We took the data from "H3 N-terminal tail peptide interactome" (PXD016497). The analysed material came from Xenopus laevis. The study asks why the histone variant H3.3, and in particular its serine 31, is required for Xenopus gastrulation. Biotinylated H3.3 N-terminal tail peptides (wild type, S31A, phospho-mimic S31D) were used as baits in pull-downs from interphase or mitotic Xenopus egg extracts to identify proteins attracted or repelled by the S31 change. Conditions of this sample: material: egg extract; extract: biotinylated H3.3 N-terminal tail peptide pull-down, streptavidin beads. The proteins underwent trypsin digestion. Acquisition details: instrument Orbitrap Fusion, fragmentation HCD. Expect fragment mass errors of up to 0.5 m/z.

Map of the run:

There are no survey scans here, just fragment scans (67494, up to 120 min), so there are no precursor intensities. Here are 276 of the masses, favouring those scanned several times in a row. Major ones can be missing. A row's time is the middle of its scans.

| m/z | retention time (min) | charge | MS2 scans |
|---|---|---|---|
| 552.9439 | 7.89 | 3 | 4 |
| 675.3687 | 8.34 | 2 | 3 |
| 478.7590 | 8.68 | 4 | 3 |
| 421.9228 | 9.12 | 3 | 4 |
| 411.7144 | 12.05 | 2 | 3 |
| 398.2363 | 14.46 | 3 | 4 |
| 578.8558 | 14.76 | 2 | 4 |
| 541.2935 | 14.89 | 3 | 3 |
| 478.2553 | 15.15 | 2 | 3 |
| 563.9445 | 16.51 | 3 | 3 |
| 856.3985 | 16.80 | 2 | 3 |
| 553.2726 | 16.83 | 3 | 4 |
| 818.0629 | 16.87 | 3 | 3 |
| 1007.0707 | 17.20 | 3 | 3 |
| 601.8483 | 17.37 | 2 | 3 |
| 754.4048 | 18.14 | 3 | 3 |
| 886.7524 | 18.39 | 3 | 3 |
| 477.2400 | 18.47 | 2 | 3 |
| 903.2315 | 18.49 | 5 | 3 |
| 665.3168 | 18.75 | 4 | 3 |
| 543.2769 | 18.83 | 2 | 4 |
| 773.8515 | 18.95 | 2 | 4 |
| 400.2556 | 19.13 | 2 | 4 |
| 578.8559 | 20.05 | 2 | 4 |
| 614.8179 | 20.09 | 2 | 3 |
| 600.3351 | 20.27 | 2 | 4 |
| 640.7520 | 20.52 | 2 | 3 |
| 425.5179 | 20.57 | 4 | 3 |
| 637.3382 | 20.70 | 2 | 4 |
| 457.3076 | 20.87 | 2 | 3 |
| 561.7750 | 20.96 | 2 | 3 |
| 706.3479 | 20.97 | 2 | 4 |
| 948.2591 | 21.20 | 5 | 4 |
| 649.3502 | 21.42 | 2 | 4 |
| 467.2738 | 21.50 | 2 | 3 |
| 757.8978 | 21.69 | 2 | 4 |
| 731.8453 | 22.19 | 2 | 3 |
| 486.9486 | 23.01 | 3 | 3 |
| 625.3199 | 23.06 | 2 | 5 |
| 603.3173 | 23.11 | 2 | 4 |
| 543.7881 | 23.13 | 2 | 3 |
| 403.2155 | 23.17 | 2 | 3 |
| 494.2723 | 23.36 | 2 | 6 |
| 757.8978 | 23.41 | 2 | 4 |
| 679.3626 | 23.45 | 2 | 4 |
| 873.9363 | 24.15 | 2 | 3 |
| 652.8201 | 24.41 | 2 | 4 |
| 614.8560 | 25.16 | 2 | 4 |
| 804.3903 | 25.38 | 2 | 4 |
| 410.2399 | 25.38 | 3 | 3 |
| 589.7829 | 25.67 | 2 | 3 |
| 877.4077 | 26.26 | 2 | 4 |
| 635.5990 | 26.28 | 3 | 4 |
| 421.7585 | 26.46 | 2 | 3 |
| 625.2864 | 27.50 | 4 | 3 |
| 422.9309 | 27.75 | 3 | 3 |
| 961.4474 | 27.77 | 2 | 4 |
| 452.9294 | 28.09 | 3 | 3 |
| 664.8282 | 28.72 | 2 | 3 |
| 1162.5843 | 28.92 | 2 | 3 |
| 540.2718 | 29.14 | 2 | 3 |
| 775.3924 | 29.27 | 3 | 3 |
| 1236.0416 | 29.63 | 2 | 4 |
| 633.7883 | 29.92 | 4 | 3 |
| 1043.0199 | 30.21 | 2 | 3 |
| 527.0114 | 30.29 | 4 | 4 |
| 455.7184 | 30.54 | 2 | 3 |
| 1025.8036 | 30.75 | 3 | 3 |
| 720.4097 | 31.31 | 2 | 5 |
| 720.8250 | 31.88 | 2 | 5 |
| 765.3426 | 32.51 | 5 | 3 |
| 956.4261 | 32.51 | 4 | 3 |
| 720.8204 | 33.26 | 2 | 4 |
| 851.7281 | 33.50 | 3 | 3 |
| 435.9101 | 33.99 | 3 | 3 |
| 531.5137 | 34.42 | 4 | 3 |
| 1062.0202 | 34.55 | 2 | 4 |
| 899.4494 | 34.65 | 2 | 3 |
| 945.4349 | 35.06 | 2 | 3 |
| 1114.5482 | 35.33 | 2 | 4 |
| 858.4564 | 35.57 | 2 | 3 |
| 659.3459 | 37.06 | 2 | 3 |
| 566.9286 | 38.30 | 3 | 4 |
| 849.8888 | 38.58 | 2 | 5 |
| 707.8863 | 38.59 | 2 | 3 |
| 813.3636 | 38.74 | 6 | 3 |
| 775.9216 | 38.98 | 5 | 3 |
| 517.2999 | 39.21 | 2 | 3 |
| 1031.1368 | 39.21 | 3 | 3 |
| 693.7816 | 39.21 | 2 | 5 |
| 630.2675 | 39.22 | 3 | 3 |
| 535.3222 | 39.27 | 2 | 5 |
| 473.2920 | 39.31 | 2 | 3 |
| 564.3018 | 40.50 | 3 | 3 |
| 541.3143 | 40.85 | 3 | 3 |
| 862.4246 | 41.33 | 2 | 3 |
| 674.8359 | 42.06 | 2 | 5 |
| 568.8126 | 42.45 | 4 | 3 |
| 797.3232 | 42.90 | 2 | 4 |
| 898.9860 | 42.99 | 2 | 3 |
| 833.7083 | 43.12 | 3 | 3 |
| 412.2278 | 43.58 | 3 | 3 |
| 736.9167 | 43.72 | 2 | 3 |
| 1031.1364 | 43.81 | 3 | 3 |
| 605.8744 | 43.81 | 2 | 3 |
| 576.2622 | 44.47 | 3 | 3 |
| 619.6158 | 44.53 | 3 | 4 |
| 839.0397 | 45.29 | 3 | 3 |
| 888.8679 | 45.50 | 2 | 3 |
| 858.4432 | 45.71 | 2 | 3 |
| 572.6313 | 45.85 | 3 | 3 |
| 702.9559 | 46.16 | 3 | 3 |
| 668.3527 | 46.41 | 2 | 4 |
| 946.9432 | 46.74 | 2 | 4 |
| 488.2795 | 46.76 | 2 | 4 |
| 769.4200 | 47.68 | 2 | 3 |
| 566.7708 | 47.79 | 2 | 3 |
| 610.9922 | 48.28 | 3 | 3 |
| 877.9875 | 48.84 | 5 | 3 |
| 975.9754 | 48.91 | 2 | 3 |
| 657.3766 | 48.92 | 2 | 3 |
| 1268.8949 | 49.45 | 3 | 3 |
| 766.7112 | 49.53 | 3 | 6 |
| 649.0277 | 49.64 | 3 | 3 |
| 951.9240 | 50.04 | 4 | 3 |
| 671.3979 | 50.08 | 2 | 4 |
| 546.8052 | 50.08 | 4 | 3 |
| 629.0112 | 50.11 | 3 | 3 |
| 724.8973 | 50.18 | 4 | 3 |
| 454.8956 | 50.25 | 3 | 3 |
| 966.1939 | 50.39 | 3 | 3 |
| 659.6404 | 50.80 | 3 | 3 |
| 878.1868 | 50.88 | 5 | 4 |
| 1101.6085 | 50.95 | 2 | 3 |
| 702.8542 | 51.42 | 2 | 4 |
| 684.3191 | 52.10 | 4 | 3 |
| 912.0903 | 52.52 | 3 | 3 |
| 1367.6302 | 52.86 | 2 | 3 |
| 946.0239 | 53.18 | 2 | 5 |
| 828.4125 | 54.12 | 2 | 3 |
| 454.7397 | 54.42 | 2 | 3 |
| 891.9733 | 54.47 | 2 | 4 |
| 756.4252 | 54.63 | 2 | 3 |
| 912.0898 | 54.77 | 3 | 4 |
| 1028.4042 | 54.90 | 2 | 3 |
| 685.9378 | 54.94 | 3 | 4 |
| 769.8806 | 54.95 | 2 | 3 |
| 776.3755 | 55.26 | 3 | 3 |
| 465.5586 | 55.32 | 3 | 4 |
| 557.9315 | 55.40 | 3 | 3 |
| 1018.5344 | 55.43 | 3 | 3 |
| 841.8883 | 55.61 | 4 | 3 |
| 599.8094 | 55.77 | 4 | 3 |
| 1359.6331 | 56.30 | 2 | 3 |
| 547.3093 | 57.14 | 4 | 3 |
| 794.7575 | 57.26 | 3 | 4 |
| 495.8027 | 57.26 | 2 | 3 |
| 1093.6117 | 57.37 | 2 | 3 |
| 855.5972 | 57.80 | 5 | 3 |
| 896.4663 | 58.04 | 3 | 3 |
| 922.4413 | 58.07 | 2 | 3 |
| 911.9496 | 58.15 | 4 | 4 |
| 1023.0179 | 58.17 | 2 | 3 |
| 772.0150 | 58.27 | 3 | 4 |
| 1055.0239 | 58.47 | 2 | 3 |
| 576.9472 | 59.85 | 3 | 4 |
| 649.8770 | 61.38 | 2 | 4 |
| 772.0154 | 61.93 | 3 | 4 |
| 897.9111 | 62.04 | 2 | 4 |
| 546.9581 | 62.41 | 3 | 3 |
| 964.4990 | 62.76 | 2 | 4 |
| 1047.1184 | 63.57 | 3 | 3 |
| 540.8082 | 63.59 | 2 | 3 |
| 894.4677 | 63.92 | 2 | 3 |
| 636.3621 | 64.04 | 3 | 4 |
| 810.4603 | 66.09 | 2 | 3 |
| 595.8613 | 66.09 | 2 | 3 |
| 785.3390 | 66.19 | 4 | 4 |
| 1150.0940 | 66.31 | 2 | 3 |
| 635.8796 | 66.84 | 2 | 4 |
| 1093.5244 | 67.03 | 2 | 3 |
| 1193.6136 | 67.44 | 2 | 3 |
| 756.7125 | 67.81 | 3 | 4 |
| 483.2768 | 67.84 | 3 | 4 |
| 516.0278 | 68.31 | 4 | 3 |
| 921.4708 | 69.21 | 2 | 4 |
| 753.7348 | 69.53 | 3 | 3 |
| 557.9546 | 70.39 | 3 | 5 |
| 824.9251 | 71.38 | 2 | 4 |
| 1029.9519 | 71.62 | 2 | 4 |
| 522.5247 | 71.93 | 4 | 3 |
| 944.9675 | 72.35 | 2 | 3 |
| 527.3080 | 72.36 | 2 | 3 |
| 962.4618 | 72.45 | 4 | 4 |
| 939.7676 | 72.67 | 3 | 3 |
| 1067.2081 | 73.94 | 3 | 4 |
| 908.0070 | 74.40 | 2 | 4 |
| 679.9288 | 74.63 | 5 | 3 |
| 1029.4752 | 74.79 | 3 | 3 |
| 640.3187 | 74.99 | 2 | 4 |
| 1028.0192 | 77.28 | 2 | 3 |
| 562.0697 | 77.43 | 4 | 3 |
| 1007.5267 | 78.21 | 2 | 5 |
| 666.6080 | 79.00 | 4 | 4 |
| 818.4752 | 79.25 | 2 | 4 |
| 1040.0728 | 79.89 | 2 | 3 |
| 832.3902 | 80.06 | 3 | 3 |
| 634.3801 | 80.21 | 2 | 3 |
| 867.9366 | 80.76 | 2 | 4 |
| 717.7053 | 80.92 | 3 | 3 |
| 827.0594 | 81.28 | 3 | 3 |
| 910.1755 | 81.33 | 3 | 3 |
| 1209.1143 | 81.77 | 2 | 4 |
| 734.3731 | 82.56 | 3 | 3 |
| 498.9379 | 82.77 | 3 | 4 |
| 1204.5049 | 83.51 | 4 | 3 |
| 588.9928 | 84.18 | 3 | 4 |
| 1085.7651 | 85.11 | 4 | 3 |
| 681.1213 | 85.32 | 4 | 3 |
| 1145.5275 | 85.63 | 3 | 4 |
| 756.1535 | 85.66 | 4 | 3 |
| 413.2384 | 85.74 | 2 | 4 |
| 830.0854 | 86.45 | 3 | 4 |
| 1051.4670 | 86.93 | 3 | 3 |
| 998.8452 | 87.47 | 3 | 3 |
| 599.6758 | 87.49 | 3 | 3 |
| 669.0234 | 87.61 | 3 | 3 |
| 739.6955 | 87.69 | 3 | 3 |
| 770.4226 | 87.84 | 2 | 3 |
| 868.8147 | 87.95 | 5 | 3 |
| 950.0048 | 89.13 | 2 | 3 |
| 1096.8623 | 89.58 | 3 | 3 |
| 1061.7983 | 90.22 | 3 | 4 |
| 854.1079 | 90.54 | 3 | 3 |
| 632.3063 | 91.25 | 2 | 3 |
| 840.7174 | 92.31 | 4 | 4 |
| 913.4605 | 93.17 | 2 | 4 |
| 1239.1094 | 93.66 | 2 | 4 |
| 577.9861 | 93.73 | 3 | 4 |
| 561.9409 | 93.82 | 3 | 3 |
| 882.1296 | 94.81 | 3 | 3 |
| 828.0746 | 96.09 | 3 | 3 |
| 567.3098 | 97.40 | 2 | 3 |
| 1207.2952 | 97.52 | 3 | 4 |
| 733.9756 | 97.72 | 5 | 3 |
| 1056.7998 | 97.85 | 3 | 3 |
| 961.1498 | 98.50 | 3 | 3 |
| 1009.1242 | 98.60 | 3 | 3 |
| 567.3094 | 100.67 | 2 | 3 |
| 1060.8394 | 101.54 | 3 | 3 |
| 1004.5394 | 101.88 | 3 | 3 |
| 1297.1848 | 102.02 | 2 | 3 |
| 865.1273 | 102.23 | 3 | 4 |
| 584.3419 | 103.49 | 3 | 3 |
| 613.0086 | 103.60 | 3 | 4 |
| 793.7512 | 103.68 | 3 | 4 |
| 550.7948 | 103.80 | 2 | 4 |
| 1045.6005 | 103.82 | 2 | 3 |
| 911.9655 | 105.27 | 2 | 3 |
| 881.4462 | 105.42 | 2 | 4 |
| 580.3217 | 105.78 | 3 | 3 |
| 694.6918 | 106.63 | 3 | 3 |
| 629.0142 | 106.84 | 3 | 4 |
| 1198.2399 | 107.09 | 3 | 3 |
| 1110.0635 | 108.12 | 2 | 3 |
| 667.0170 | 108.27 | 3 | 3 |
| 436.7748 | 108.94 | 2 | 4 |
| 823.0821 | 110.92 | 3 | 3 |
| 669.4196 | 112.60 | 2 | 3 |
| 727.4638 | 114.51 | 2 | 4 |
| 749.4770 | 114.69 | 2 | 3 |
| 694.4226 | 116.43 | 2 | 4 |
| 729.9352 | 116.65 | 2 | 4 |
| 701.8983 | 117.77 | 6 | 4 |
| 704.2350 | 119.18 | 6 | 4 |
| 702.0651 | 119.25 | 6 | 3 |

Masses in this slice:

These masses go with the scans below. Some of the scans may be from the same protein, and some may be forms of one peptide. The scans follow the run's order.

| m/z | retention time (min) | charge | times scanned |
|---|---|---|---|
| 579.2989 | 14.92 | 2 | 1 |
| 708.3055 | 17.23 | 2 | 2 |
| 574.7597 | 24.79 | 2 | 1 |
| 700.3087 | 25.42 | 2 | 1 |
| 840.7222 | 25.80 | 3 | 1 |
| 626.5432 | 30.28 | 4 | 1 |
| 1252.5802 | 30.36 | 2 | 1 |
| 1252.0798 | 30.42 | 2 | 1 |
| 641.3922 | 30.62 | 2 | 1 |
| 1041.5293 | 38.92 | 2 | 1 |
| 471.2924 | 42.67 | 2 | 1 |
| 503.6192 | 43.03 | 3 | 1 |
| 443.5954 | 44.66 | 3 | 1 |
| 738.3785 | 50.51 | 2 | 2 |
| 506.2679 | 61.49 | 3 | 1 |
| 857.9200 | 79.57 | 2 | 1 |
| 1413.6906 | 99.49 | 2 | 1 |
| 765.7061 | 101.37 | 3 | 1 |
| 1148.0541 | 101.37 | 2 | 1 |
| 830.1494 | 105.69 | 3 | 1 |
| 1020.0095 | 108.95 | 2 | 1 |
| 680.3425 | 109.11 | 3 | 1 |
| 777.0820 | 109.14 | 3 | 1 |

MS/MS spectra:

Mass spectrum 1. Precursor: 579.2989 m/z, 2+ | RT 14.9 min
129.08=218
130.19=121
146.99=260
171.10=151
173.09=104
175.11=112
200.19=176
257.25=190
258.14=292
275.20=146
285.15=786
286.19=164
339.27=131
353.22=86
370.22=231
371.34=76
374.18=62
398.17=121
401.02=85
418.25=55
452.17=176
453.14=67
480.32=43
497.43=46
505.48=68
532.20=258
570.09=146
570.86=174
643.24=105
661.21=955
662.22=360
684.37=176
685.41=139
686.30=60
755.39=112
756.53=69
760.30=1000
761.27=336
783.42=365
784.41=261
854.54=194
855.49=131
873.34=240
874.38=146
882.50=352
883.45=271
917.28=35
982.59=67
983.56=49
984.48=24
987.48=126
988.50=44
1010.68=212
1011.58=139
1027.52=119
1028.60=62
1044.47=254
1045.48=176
Sequences that fit:
- LGNLVENNER (confidence 0.99)
Peak labels: 171.10 b(2)+, 175.11 y(1)+, 257.25 a(3)+, 285.15 b(3)+, 370.22 a(4)+, 398.17 b(4)+, 418.25 y(3)+, 480.32 b(5)-NH3+, 497.43 b(5)+, 532.20 y(4)+, 570.09 precursor-H2O++, 643.24 y(5)-H2O+, 661.21 y(5)+, 662.22 y(5)+ isotope, 760.30 y(6)+, 761.27 y(6)+ isotope, 854.54 b(8)+, 855.49 b(8)+ isotope, 873.34 y(7)+, 874.38 y(7)+ isotope, 987.48 y(8)+, 988.50 y(8)+ isotope, 1044.47 y(9)+, 1045.48 y(9)+ isotope

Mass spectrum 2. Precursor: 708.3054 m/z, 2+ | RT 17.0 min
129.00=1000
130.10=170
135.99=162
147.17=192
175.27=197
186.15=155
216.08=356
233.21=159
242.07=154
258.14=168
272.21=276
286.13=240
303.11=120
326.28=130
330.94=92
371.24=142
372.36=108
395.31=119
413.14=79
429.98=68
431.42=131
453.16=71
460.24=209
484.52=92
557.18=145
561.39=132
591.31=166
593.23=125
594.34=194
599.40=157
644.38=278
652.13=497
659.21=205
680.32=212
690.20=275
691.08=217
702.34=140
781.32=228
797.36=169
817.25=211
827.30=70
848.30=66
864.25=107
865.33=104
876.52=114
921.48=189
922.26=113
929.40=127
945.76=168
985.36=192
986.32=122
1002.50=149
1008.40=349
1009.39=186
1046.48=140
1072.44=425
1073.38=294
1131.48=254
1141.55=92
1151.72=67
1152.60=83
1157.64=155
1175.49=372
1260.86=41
Sequences that fit:
- GASQSGM[+15.9949]TGYGMPR (confidence 0.99)
Peak labels: 129.00 b(2)+, 135.99 imm(Y), 216.08 b(3)+, 272.21 y(2)+, 413.14 b(5)-H2O+, 460.24 y(4)+, 644.38 y(12)++, 680.32 y(6)+, 781.32 y(7)+, 985.36 y(9)+, 986.32 y(9)+ isotope, 1072.44 y(10)+, 1073.38 y(10)+ isotope

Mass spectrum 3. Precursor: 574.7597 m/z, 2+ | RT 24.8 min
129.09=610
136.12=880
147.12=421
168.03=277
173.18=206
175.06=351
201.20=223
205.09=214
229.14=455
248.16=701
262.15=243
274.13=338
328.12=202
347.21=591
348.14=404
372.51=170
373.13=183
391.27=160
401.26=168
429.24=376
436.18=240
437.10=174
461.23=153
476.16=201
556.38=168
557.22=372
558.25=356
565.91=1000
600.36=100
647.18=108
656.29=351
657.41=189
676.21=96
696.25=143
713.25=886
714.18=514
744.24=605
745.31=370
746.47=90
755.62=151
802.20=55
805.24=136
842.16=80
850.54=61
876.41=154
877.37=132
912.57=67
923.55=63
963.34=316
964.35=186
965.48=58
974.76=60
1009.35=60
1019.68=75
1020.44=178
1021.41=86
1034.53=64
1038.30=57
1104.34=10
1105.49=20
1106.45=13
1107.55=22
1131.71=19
Sequences that fit:
- QGSYGGYFNR (confidence 0.99)
Peak labels: 136.12 imm(Y), 168.03 b(2)-H2O+, 175.06 y(1)+, 436.18 b(4)+ or y(3)+, 476.16 b(5)-NH3+, 565.91 precursor-H2O++, 656.29 y(5)+, 657.41 y(5)+ isotope, 696.25 b(7)-NH3+ or y(6)-NH3+, 713.25 y(6)+, 714.18 y(6)+ isotope, 842.16 b(8)-H2O+, 876.41 y(7)+, 963.34 y(8)+, 964.35 y(8)+ isotope, 1020.44 y(9)+, 1021.41 y(9)+ isotope

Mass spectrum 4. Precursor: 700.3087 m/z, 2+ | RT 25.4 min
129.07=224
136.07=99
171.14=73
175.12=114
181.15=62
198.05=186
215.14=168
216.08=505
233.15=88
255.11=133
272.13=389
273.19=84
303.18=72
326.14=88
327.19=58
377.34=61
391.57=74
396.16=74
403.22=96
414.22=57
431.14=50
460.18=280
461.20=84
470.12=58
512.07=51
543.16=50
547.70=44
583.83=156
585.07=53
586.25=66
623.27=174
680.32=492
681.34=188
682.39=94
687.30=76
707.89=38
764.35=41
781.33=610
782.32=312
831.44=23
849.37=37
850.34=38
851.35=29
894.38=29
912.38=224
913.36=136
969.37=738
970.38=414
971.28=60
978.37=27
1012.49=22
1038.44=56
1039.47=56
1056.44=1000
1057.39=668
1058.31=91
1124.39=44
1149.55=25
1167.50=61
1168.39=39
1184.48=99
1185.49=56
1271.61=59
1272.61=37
Compared with scan 2, this peptide measures about 15.99 Da lighter. The peaks in common include that scan's b(2)+, b(3)+, y(2)+, y(4)+, y(6)+ and y(7)+. Moved by the same mass: scan 2's y(9)+ to 969.37, y(10)+ to 1056.44.
Sequences that fit:
- GASQSGMTGYGMPR (confidence 0.99)
Peak labels: 129.07 b(2)+, 136.07 imm(Y), 175.12 y(1)+, 198.05 b(3)-H2O+, 216.08 b(3)+, 255.11 y(2)-NH3+, 272.13 y(2)+, 326.14 b(4)-H2O+, 403.22 y(3)+, 414.22 b(5)-NH3+, 431.14 b(5)+, 460.18 y(4)+, 461.20 y(4)+ isotope, 470.12 b(6)-H2O+, 583.83 y(11)-H2O++, 623.27 y(5)+, 680.32 y(6)+, 681.34 y(6)+ isotope, 764.35 y(7)-NH3+, 781.33 y(7)+, 782.32 y(7)+ isotope, 894.38 y(8)-H2O+, 912.38 y(8)+, 913.36 y(8)+ isotope, 969.37 y(9)+, 970.38 y(9)+ isotope, 1038.44 y(10)-H2O+, 1039.47 y(10)-NH3+, 1056.44 y(10)+, 1057.39 y(10)+ isotope, 1167.50 y(11)-NH3+, 1168.39 y(11)-NH3+ isotope, 1184.48 y(11)+, 1185.49 y(11)+ isotope, 1271.61 y(12)+, 1272.61 y(12)+ isotope

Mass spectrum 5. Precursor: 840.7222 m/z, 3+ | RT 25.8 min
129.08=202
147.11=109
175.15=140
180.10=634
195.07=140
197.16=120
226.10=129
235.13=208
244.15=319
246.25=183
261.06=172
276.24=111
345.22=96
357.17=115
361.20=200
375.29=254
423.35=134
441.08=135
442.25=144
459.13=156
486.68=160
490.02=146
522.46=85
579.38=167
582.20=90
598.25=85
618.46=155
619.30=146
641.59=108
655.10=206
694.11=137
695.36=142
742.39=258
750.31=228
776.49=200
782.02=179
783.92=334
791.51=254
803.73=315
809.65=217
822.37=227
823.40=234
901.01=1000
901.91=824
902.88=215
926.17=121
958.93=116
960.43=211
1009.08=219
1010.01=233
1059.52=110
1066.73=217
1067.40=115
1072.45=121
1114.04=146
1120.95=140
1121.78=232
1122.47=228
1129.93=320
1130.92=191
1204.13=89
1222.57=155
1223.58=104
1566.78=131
Sequences that fit:
- IM[+15.9949]QNTDPHSQEYVDNLKDEAR isolated at M+1 (confidence 0.98)
Peak labels: 175.15 y(1)+, 246.25 y(2)+, 261.06 b(2)+, 357.17 y(3)-H2O+, 361.20 a(3)+, 375.29 y(3)+, 423.35 y(7)++, 490.02 y(4)+, 618.46 y(5)+, 783.92 y(13)++, 901.01 y(15)++, 958.93 y(16)++, 960.43 y(8)+, 1009.08 y(17)++, 1059.52 y(9)+, 1129.93 y(19)++, 1222.57 y(10)+, 1223.58 y(10)+ isotope, 1566.78 y(13)+

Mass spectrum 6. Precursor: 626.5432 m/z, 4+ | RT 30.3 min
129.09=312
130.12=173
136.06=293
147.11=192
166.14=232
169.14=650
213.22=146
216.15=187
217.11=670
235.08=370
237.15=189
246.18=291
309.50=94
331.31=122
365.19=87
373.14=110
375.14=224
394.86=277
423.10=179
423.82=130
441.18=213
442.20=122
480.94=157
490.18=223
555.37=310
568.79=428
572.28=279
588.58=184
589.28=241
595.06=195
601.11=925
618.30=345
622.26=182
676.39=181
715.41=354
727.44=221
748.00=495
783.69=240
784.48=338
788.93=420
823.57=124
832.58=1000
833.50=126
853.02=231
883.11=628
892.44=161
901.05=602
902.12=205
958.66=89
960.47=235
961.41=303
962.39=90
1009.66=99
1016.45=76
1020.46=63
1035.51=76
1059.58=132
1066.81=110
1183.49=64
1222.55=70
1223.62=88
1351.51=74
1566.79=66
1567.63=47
Sequences that fit:
- IMQNTDPHSQEYVDNLKDEAR (confidence 0.99)
Peak labels: 136.06 imm(Y), 217.11 a(2)+, 246.18 y(2)+, 373.14 b(3)+, 375.14 y(3)+, 480.94 y(8)++, 490.18 y(4)+, 568.79 y(14)+++, 601.11 y(15)+++, 618.30 y(5)+, 622.26 precursor-H2O++++, 676.39 y(11)++, 783.69 y(13)++, 901.05 y(15)++, 958.66 y(16)++, 960.47 y(8)+, 1059.58 y(9)+, 1222.55 y(10)+, 1351.51 y(11)+, 1566.79 y(13)+, 1567.63 y(13)+ isotope

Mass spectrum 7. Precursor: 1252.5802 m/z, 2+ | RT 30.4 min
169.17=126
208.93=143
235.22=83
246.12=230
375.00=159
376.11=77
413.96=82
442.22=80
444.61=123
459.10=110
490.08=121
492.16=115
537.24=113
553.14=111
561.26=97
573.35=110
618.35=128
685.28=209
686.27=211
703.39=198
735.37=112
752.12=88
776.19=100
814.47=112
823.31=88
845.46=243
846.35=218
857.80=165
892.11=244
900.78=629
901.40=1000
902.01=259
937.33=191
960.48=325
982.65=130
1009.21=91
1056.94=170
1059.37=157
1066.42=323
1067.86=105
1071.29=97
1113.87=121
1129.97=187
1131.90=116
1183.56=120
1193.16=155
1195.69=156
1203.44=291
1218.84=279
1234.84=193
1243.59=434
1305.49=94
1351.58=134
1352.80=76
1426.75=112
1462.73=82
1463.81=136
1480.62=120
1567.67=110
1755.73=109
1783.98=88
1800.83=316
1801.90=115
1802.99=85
Sequences that fit:
- IMQNTDPHSQEYVDNLKDEAR isolated at M+1 (confidence 0.98)
Peak labels: 246.12 y(2)+, 490.08 y(4)+, 618.35 y(5)+, 685.28 b(6)-H2O+, 686.27 b(6)-NH3+, 703.39 b(6)+, 845.46 y(7)+, 901.40 y(15)++, 937.33 b(8)+, 960.48 y(8)+, 1009.21 y(17)++, 1059.37 y(9)+, 1066.42 y(18)++, 1129.97 y(19)++ or b(19)++, 1195.69 y(20)++, 1351.58 y(11)+, 1462.73 y(12)-NH3+, 1755.73 b(15)-NH3+, 1800.83 y(15)+, 1801.90 y(15)+ isotope

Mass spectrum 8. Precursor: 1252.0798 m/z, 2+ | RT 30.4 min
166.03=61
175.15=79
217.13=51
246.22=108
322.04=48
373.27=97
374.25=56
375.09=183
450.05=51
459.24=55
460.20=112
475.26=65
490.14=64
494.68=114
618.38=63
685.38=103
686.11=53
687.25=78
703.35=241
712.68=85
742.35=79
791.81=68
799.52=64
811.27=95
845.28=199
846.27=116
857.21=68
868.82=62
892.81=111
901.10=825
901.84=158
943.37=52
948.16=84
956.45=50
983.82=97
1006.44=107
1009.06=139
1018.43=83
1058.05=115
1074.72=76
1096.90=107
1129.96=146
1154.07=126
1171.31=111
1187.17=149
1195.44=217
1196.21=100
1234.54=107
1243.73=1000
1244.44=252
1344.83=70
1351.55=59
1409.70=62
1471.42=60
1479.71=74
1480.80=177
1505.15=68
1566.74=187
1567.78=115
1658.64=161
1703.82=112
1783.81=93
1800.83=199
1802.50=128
Same neutral mass as scan 6, at another charge and at about the same time. The peaks in common include scan 6's b(3)+, y(2)+, y(3)+, y(4)+, y(5)+, y(11)+, y(13)+ and y(15)++.
Sequences that fit:
- IMQNTDPHSQEYVDNLKDEAR (confidence 0.99)
Peak labels: 175.15 y(1)+, 217.13 a(2)+, 246.22 y(2)+, 373.27 b(3)+, 375.09 y(3)+, 459.24 a(4)+, 490.14 y(4)+, 618.38 y(5)+, 685.38 b(6)-H2O+, 686.11 b(6)-NH3+, 703.35 b(6)+, 845.28 y(7)+, 846.27 y(7)+ isotope, 901.10 y(15)++, 1006.44 b(9)-H2O+, 1009.06 y(17)++, 1129.96 y(19)++ or b(19)++, 1195.44 y(20)++, 1351.55 y(11)+, 1479.71 y(12)+, 1566.74 y(13)+, 1567.78 y(13)+ isotope, 1658.64 b(14)+, 1703.82 y(14)+, 1783.81 y(15)-NH3+, 1800.83 y(15)+

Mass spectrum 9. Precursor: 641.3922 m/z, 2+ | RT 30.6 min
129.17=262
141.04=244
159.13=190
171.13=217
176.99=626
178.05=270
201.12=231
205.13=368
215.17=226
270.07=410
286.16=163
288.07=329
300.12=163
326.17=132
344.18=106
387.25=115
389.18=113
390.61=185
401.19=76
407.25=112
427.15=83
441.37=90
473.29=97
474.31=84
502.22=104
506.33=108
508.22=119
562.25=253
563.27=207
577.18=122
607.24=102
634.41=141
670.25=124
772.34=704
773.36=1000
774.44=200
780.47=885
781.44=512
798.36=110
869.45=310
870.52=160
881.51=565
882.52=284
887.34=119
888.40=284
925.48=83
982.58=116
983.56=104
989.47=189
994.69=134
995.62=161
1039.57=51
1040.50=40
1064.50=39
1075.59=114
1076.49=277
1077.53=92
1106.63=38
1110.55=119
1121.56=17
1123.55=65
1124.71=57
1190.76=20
Sequences that fit:
- GTEITPPIVVKK (confidence 0.85)
Peak labels: 141.04 b(2)-H2O+, 159.13 b(2)+, 270.07 b(3)-H2O+, 288.07 b(3)+, 401.19 b(4)+, 441.37 y(8)++, 473.29 y(4)+, 502.22 b(5)+, 562.25 y(10)++, 780.47 y(7)+, 781.44 y(7)+ isotope, 881.51 y(8)+, 882.52 y(8)+ isotope, 989.47 b(10)-H2O+, 994.69 y(9)+, 1106.63 y(10)-NH3+, 1123.55 y(10)+, 1124.71 y(10)+ isotope

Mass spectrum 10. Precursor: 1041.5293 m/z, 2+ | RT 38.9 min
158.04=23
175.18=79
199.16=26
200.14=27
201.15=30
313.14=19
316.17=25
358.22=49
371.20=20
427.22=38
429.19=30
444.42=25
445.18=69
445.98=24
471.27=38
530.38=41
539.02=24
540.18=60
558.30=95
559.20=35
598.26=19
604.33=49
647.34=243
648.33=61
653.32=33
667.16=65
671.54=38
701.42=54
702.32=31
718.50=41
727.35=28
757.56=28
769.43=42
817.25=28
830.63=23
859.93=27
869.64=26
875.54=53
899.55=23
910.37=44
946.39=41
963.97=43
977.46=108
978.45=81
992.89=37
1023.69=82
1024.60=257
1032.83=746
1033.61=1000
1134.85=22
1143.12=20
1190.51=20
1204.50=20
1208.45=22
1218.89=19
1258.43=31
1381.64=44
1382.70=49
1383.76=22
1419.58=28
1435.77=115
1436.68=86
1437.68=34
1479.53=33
Sequences that fit:
- QGMIRDAHNALLDIQSSGR (confidence 0.90)
Peak labels: 175.18 y(1)+, 530.38 y(10)++, 558.30 a(5)+, 647.34 y(6)+, 648.33 y(6)+ isotope, 701.42 b(6)+, 702.32 b(6)+ isotope, 875.54 y(8)+, 977.46 y(18)++, 1023.69 b(9)+, 1032.83 precursor-H2O++, 1435.77 b(13)+, 1436.68 b(13)+ isotope

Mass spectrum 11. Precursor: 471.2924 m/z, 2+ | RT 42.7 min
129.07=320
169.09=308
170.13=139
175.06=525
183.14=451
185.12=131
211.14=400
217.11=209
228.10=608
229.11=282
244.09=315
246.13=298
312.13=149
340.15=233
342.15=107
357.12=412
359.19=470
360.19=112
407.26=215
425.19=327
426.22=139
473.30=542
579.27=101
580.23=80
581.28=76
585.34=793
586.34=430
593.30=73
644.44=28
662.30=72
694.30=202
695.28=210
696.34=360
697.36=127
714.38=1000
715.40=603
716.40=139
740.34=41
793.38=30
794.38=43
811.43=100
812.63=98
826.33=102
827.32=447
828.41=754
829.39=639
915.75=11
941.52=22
Sequences that fit:
- LNEILLAR (confidence 0.99)
Peak labels: 175.06 y(1)+, 211.14 b(2)-NH3+, 228.10 b(2)+, 246.13 y(2)+, 340.15 b(3)-NH3+, 342.15 y(3)-NH3+, 357.12 b(3)+, 359.19 y(3)+, 360.19 y(3)+ isotope, 585.34 y(5)+, 696.34 b(6)+, 714.38 y(6)+, 715.40 y(6)+ isotope, 811.43 y(7)-NH3+, 828.41 y(7)+

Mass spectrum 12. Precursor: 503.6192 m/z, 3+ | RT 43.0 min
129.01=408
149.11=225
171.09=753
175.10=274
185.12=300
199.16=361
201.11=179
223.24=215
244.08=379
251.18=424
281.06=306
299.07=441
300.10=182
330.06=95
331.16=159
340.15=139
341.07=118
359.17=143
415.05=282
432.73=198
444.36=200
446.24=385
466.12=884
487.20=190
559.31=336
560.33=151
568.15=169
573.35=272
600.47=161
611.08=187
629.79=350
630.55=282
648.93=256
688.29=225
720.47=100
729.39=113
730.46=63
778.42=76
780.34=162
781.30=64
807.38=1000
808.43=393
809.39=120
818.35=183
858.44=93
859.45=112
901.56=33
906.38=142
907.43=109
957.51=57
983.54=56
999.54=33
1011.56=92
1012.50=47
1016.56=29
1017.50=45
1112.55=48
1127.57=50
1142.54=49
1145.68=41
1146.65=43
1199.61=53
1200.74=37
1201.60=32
Sequences that fit: unidentified

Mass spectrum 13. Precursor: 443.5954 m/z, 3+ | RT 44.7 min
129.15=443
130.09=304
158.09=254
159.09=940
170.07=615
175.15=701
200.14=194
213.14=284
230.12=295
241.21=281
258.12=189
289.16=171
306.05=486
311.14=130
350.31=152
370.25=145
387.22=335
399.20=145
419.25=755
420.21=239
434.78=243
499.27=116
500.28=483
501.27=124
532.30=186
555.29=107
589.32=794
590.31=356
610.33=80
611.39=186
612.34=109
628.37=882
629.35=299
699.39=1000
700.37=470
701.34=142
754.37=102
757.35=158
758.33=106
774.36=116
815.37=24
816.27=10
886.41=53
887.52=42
Sequences that fit:
- AKELLGQGLLMR (confidence 0.99)
Peak labels: 158.09 y(1)-NH3+, 175.15 y(1)+, 200.14 b(2)+, 289.16 y(2)-NH3+, 306.05 y(2)+, 311.14 b(3)-H2O+, 399.20 b(8)++, 419.25 y(3)+, 420.21 y(3)+ isotope, 532.30 y(4)+, 555.29 b(5)+, 589.32 y(5)+, 590.31 y(5)+ isotope, 757.35 y(7)-NH3+, 774.36 y(7)+, 887.52 y(8)+

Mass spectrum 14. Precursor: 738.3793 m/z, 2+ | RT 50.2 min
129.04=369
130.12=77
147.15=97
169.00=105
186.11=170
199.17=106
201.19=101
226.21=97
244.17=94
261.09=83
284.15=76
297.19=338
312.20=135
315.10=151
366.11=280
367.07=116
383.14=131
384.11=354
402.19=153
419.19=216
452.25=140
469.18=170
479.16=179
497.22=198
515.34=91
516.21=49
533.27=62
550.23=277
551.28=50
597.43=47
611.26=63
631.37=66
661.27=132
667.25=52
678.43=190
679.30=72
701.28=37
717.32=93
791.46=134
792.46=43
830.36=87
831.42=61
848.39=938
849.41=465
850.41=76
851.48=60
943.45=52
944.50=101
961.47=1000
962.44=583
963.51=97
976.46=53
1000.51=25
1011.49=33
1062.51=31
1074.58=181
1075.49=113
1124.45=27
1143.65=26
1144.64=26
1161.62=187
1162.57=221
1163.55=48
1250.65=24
Sequences that fit:
- EGQSIIGLQMGTNK (confidence 0.99)
Peak labels: 129.04 y(1)-H2O+, 147.15 y(1)+, 169.00 b(2)-H2O+, 244.17 y(2)-NH3+, 261.09 y(2)+, 297.19 b(3)-H2O+, 315.10 b(3)+, 384.11 b(4)-H2O+, 402.19 b(4)+, 419.19 y(4)+, 497.22 b(5)-H2O+, 515.34 b(5)+, 533.27 y(5)-NH3+, 550.23 y(5)+, 551.28 y(5)+ isotope, 611.26 b(6)-NH3+, 661.27 y(6)-NH3+, 667.25 b(7)-H2O+, 678.43 y(6)+, 679.30 y(6)+ isotope, 791.46 y(7)+, 792.46 y(7)+ isotope, 830.36 y(8)-H2O+, 848.39 y(8)+, 849.41 y(8)+ isotope, 943.45 y(9)-H2O+, 944.50 y(9)-NH3+, 961.47 y(9)+, 962.44 y(9)+ isotope, 1074.58 y(10)+, 1075.49 y(10)+ isotope, 1143.65 y(11)-H2O+, 1144.64 y(11)-NH3+, 1161.62 y(11)+

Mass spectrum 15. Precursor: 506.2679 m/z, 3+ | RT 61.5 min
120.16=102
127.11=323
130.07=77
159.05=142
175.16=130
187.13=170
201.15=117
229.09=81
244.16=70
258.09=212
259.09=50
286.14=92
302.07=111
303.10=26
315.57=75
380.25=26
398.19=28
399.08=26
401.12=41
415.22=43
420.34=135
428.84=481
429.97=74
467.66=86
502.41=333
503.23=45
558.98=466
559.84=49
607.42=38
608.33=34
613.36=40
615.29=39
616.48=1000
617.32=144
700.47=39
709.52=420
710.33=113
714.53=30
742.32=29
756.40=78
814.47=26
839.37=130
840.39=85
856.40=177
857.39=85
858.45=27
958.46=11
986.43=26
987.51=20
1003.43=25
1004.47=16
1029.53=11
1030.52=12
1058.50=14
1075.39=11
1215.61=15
Sequences that fit:
- VWDLFPEAERVR (confidence 0.99)
Peak labels: 120.16 imm(F), 159.05 imm(W), 175.16 y(1)+, 201.15 b(3)++, 258.09 a(2)+, 286.14 b(2)+, 315.57 y(5)++, 401.12 b(3)+, 428.84 y(7)++, 502.41 y(8)++, 558.98 y(9)++, 607.42 y(10)-H2O++, 616.48 y(10)++, 700.47 y(11)-H2O++, 709.52 y(11)++, 742.32 y(6)-NH3+, 839.37 y(7)-NH3+, 840.39 y(7)-NH3+ isotope, 856.40 y(7)+, 857.39 y(7)+ isotope, 958.46 b(8)+, 986.43 y(8)-NH3+, 987.51 y(8)-NH3+ isotope, 1003.43 y(8)+, 1004.47 y(8)+ isotope

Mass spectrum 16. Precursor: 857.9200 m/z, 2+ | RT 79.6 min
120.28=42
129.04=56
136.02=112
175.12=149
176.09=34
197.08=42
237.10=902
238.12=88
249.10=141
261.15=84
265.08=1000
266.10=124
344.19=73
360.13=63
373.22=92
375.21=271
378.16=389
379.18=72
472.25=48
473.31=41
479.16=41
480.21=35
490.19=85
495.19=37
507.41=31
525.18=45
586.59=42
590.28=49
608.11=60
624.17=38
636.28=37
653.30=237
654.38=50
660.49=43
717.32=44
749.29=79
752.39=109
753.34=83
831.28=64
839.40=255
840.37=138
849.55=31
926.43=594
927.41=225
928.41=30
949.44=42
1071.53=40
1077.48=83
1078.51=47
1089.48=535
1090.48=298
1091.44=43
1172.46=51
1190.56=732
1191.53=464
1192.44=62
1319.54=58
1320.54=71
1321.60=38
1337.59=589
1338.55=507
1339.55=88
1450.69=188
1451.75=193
Sequences that fit:
- TYLFTYSSVYDSIR (confidence 0.99)
Peak labels: 136.02 imm(Y), 175.12 y(1)+, 237.10 a(2)+, 265.08 b(2)+, 360.13 b(3)-H2O+, 375.21 y(3)+, 378.16 b(3)+, 379.18 b(3)+ isotope, 472.25 y(4)-H2O+, 490.19 y(4)+, 525.18 b(4)+, 636.28 y(5)-NH3+, 653.30 y(5)+, 654.38 y(5)+ isotope, 752.39 y(6)+, 839.40 y(7)+, 840.37 y(7)+ isotope, 926.43 y(8)+, 927.41 y(8)+ isotope, 1071.53 y(9)-H2O+, 1089.48 y(9)+, 1090.48 y(9)+ isotope, 1172.46 y(10)-H2O+, 1190.56 y(10)+, 1191.53 y(10)+ isotope, 1319.54 y(11)-H2O+, 1320.54 y(11)-NH3+, 1321.60 y(11)-NH3+ isotope, 1337.59 y(11)+, 1338.55 y(11)+ isotope, 1450.69 y(12)+, 1451.75 y(12)+ isotope

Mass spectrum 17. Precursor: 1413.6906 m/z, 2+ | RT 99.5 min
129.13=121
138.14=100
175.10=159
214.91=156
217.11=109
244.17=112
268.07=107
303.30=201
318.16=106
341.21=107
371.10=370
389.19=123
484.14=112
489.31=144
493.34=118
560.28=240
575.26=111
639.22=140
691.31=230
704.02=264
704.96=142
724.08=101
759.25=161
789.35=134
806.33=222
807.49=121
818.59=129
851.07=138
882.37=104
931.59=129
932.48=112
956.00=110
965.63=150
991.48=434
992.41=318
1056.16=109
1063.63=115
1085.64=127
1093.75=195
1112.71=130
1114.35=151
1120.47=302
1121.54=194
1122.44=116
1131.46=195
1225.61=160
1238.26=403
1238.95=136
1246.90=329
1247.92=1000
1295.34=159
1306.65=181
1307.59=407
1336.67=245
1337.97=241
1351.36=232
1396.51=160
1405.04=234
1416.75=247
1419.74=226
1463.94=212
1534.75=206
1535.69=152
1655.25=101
Sequences that fit:
- YGIPASDLFQTVDLWEGKDMASVQR (confidence 0.99)
Peak labels: 175.10 y(1)+, 303.30 y(2)+, 484.14 b(5)-H2O+, 489.31 y(4)+, 560.28 y(5)+, 691.31 y(6)+, 789.35 a(8)+ or y(7)-NH3+, 806.33 y(7)+, 807.49 y(7)+ isotope, 991.48 y(9)+, 992.41 y(9)+ isotope, 1120.47 y(10)+, 1121.54 y(10)+ isotope, 1238.26 y(22)-H2O++, 1246.90 y(22)++, 1306.65 y(11)+, 1419.74 y(12)+, 1534.75 y(13)+, 1535.69 y(13)+ isotope

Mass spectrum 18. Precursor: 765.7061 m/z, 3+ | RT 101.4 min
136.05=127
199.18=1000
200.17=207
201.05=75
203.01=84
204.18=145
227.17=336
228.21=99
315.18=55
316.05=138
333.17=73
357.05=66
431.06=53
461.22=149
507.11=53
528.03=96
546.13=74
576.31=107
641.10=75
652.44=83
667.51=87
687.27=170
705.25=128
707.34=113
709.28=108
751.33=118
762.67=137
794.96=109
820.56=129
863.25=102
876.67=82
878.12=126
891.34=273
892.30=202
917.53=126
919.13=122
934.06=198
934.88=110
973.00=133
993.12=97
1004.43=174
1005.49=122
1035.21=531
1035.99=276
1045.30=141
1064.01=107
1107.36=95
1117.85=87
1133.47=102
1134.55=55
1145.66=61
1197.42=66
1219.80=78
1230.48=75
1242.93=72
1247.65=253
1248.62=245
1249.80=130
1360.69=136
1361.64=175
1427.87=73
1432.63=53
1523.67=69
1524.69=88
Sequences that fit:
- LLSDLDDYLNELWEDKEGK (confidence 0.99)
Peak labels: 136.05 imm(Y), 199.18 a(2)+, 204.18 y(2)+, 227.17 b(2)+, 315.18 y(3)-H2O+, 316.05 y(3)-NH3+, 333.17 y(3)+, 461.22 y(4)+, 576.31 y(5)+, 687.27 y(6)-H2O+, 705.25 y(6)+, 762.67 y(12)++, 891.34 y(7)+, 934.06 y(15)++, 973.00 b(16)-H2O++, 1004.43 y(8)+, 1005.49 y(8)+ isotope, 1035.21 y(17)++, 1133.47 y(9)+, 1134.55 y(9)+ isotope, 1145.66 b(10)-NH3+, 1230.48 y(10)-NH3+, 1247.65 y(10)+, 1248.62 y(10)+ isotope, 1360.69 y(11)+, 1523.67 y(12)+

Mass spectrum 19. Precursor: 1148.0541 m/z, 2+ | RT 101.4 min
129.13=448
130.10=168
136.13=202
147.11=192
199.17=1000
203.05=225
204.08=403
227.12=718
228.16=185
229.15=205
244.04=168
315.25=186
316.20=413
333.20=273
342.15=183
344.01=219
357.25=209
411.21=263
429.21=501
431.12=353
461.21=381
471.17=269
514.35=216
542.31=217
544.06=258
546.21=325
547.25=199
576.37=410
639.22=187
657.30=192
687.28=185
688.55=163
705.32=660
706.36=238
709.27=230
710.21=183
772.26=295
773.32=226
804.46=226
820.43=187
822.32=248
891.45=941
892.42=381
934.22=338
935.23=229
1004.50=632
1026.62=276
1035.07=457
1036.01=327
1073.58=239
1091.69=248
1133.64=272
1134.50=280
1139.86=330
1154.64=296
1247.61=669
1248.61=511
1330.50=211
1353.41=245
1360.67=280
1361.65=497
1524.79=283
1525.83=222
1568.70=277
The same neutral mass as scan 18, at another charge and at about the same time. Recurring here: that scan's y(6)+, y(7)+, y(8)+, y(9)+, y(10)+, y(11)+, y(15)++ and y(17)++.
Sequences that fit:
- LLSDLDDYLNELWEDKEGK (confidence 0.99)
Peak labels: 129.13 y(1)-H2O+, 136.13 imm(Y), 147.11 y(1)+, 199.17 a(2)+, 204.08 y(2)+, 227.12 b(2)+, 315.25 y(3)-H2O+, 333.20 y(3)+, 411.21 b(4)-H2O+, 429.21 b(4)+, 461.21 y(4)+, 514.35 a(5)+, 542.31 b(5)+, 576.37 y(5)+, 639.22 b(6)-H2O+, 657.30 b(6)+, 687.28 y(6)-H2O+, 705.32 y(6)+, 706.36 y(6)+ isotope, 772.26 b(7)+, 891.45 y(7)+, 892.42 y(7)+ isotope, 934.22 y(15)++, 1004.50 y(8)+, 1035.07 y(17)++, 1091.69 y(18)++, 1133.64 y(9)+, 1139.86 precursor-NH3++, 1247.61 y(10)+, 1248.61 y(10)+ isotope, 1360.67 y(11)+

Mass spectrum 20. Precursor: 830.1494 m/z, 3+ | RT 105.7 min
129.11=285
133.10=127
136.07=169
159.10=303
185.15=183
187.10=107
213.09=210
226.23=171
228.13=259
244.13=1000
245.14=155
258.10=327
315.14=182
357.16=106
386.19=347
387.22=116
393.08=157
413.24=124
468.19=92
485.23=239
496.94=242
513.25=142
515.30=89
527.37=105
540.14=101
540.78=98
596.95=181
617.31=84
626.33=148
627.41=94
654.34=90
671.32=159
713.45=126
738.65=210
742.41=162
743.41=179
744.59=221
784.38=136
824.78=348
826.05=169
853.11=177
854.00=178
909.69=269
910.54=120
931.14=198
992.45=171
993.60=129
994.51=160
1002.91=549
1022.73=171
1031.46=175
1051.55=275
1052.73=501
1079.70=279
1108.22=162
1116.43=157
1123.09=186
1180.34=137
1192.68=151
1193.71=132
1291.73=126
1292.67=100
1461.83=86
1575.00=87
Sequences that fit:
- SAVQVWLKDGIVLSHLINSLAPK (confidence 0.99)
Peak labels: 129.11 y(1)-H2O+, 159.10 imm(W), 244.13 y(2)+, 258.10 b(3)+, 315.14 y(3)+, 386.19 b(4)+, 387.22 b(4)+ isotope, 468.19 b(5)-NH3+, 485.23 b(5)+, 496.94 y(9)++, 515.30 y(5)+, 596.95 y(11)++, 654.34 b(6)-NH3+, 671.32 b(6)+, 742.41 y(7)+, 744.59 y(20)+++, 784.38 b(7)+, 853.11 y(16)++, 909.69 y(17)++, 992.45 y(9)+, 993.60 y(9)+ isotope, 1002.91 y(18)++, 1031.46 b(19)++, 1079.70 y(10)+, 1116.43 y(20)++, 1123.09 b(21)++, 1192.68 y(11)+, 1193.71 y(11)+ isotope, 1291.73 y(12)+, 1292.67 y(12)+ isotope, 1461.83 y(14)+

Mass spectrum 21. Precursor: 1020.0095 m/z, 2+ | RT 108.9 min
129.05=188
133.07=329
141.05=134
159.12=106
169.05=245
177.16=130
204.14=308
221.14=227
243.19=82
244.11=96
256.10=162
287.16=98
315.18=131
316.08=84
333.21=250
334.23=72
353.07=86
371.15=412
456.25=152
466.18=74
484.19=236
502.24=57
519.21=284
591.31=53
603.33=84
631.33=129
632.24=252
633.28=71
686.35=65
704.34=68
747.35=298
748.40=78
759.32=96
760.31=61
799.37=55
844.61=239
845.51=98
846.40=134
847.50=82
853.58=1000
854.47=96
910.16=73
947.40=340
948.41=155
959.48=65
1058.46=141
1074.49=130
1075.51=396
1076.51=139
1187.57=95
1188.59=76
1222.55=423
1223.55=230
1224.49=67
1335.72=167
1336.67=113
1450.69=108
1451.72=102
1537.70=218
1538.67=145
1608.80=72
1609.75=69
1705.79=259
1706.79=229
Compared with scan 17, the neutral mass is about 787.36 Da lighter. Shifted by that mass: that scan's y(9)+ to 204.14 (y(2)+ here), y(10)+ to 333.21 (y(3)+ here), y(11)+ to 519.21 (y(4)+ here), y(12)+ to 632.24 (y(5)+ here), y(13)+ to 747.35 (y(6)+ here).
Sequences that fit:
- YGIPASDLFQTVDLWEGK (confidence 0.99)
Peak labels: 129.05 y(1)-H2O+, 159.12 imm(W), 204.14 y(2)+, 221.14 b(2)+, 315.18 y(3)-H2O+, 333.21 y(3)+, 484.19 b(5)-H2O+, 502.24 b(5)+, 519.21 y(4)+, 632.24 y(5)+, 633.28 y(5)+ isotope, 686.35 b(7)-H2O+, 704.34 b(7)+, 747.35 y(6)+, 748.40 y(6)+ isotope, 799.37 b(8)-H2O+, 844.61 y(15)-H2O++, 846.40 y(7)+, 847.50 y(7)+ isotope, 853.58 y(15)++, 910.16 y(16)++, 947.40 y(8)+, 948.41 y(8)+ isotope, 1058.46 y(9)-NH3+, 1074.49 b(10)-H2O+, 1075.51 y(9)+, 1076.51 y(9)+ isotope, 1222.55 y(10)+, 1223.55 y(10)+ isotope, 1335.72 y(11)+, 1336.67 y(11)+ isotope, 1450.69 y(12)+, 1451.72 y(12)+ isotope, 1537.70 y(13)+, 1538.67 y(13)+ isotope, 1608.80 y(14)+, 1609.75 y(14)+ isotope, 1705.79 y(15)+

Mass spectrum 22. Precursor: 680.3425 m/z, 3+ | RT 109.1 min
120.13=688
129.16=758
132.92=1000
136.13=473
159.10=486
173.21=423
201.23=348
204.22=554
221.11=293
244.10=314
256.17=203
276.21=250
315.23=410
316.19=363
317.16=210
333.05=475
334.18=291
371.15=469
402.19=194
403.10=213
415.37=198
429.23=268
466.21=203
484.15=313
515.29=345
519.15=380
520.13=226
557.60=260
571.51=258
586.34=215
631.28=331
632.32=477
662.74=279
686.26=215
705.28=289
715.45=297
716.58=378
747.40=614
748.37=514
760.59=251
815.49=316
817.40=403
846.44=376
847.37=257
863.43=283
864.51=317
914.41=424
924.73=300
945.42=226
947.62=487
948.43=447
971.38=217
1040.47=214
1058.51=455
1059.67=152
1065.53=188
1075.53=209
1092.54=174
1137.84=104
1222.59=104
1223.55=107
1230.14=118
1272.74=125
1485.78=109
The same neutral mass as scan 21, at another charge and at about the same time. Shared peaks include scan 21's y(3)+, y(4)+, y(5)+, y(6)+, y(7)+, y(8)+, y(9)+ and y(10)+.
Sequences that fit:
- YGIPASDLFQTVDLWEGK (confidence 0.99)
Peak labels: 120.13 imm(F), 129.16 y(1)-H2O+, 136.13 imm(Y), 159.10 imm(W), 204.22 y(2)+, 221.11 b(2)+, 333.05 y(3)+, 519.15 y(4)+, 632.32 y(5)+, 686.26 b(7)-H2O+, 747.40 y(6)+, 760.59 y(13)-H2O++ or b(14)++, 817.40 b(8)+, 846.44 y(7)+, 847.37 y(7)+ isotope, 947.62 y(8)+, 1075.53 y(9)+, 1092.54 b(10)+, 1222.59 y(10)+

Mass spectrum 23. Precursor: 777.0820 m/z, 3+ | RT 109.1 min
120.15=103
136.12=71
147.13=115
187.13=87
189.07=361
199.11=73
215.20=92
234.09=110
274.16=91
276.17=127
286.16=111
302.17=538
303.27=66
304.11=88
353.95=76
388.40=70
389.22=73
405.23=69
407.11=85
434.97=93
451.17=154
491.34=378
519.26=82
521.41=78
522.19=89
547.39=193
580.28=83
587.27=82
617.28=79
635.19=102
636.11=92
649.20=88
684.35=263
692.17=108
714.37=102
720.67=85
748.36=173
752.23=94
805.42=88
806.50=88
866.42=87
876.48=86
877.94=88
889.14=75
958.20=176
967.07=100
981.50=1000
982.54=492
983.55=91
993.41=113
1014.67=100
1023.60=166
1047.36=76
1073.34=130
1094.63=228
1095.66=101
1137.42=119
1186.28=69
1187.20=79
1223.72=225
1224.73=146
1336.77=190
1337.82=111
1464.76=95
Sequences that fit:
- MGILGDMFQLEIPTVHSIISK (confidence 0.99)
Peak labels: 120.15 imm(F), 147.13 y(1)+, 189.07 b(2)+, 234.09 y(2)+, 274.16 a(3)+ or y(5)++, 302.17 b(3)+, 491.34 y(9)++, 547.39 y(5)+, 587.27 b(6)+, 684.35 y(6)+, 714.37 b(13)-H2O++ or y(19)+++, 866.42 y(8)-H2O+, 958.20 y(17)++, 981.50 y(9)+, 982.54 y(9)+ isotope, 993.41 b(9)+, 1014.67 y(18)++, 1094.63 y(10)+, 1095.66 y(10)+ isotope, 1223.72 y(11)+, 1224.73 y(11)+ isotope, 1336.77 y(12)+, 1337.82 y(12)+ isotope, 1464.76 y(13)+

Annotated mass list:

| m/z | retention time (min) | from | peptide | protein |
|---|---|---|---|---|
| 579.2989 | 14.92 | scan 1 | LGNLVENNER | eif3c |
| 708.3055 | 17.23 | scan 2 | GASQSGM[+15.9949]TGYGMPR | tagln2.L |
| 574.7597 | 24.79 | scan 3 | QGSYGGYFNR | eif3c |
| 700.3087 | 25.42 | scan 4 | GASQSGMTGYGMPR | tagln2.L |
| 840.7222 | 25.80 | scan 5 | IM[+15.9949]QNTDPHSQEYVDNLKDEAR isolated at M+1 | eif3c |
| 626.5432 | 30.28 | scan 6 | IMQNTDPHSQEYVDNLKDEAR | eif3c |
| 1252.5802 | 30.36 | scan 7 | IMQNTDPHSQEYVDNLKDEAR isolated at M+1 | eif3c |
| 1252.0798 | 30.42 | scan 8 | IMQNTDPHSQEYVDNLKDEAR | eif3c |
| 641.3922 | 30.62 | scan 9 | GTEITPPIVVKK | eif3c |
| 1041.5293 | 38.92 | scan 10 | QGMIRDAHNALLDIQSSGR | eif3c |
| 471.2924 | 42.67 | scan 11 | LNEILLAR | eif3c |
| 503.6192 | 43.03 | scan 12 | unlabelled | - |
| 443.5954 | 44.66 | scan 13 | AKELLGQGLLMR | eif3c |
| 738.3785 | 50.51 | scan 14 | EGQSIIGLQMGTNK | tagln2.L |
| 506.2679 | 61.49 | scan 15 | VWDLFPEAERVR | eif3c |
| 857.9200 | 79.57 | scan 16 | TYLFTYSSVYDSIR | eif3c |
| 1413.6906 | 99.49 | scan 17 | YGIPASDLFQTVDLWEGKDMASVQR | tagln2.L |
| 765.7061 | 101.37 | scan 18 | LLSDLDDYLNELWEDKEGK | eif3c |
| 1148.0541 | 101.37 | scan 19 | LLSDLDDYLNELWEDKEGK | eif3c |
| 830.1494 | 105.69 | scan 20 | SAVQVWLKDGIVLSHLINSLAPK | a variant or close relative of tagln2.L |
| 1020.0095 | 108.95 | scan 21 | YGIPASDLFQTVDLWEGK | tagln2.L |
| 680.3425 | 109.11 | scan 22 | YGIPASDLFQTVDLWEGK | tagln2.L |
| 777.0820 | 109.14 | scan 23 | MGILGDMFQLEIPTVHSIISK | eif3c |

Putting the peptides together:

- Scans 1, 3, 5, 6, 7, 8, 9, 10, 11, 13, 15, 16, 18, 19 and 23: 11 peptides of Eukaryotic translation initiation factor 3 subunit C (eif3c, Q4QR58). These scans cover residues 109-127, 324-343, 461-481, 625-655, 767-778, 792-826, 865-874 and 880-889 of its 926 residues.
- Scans 2, 4, 14, 17, 20, 21 and 22: 5 peptides of Transgelin (tagln2.L, A0A1L8FCQ5) or of its close relatives.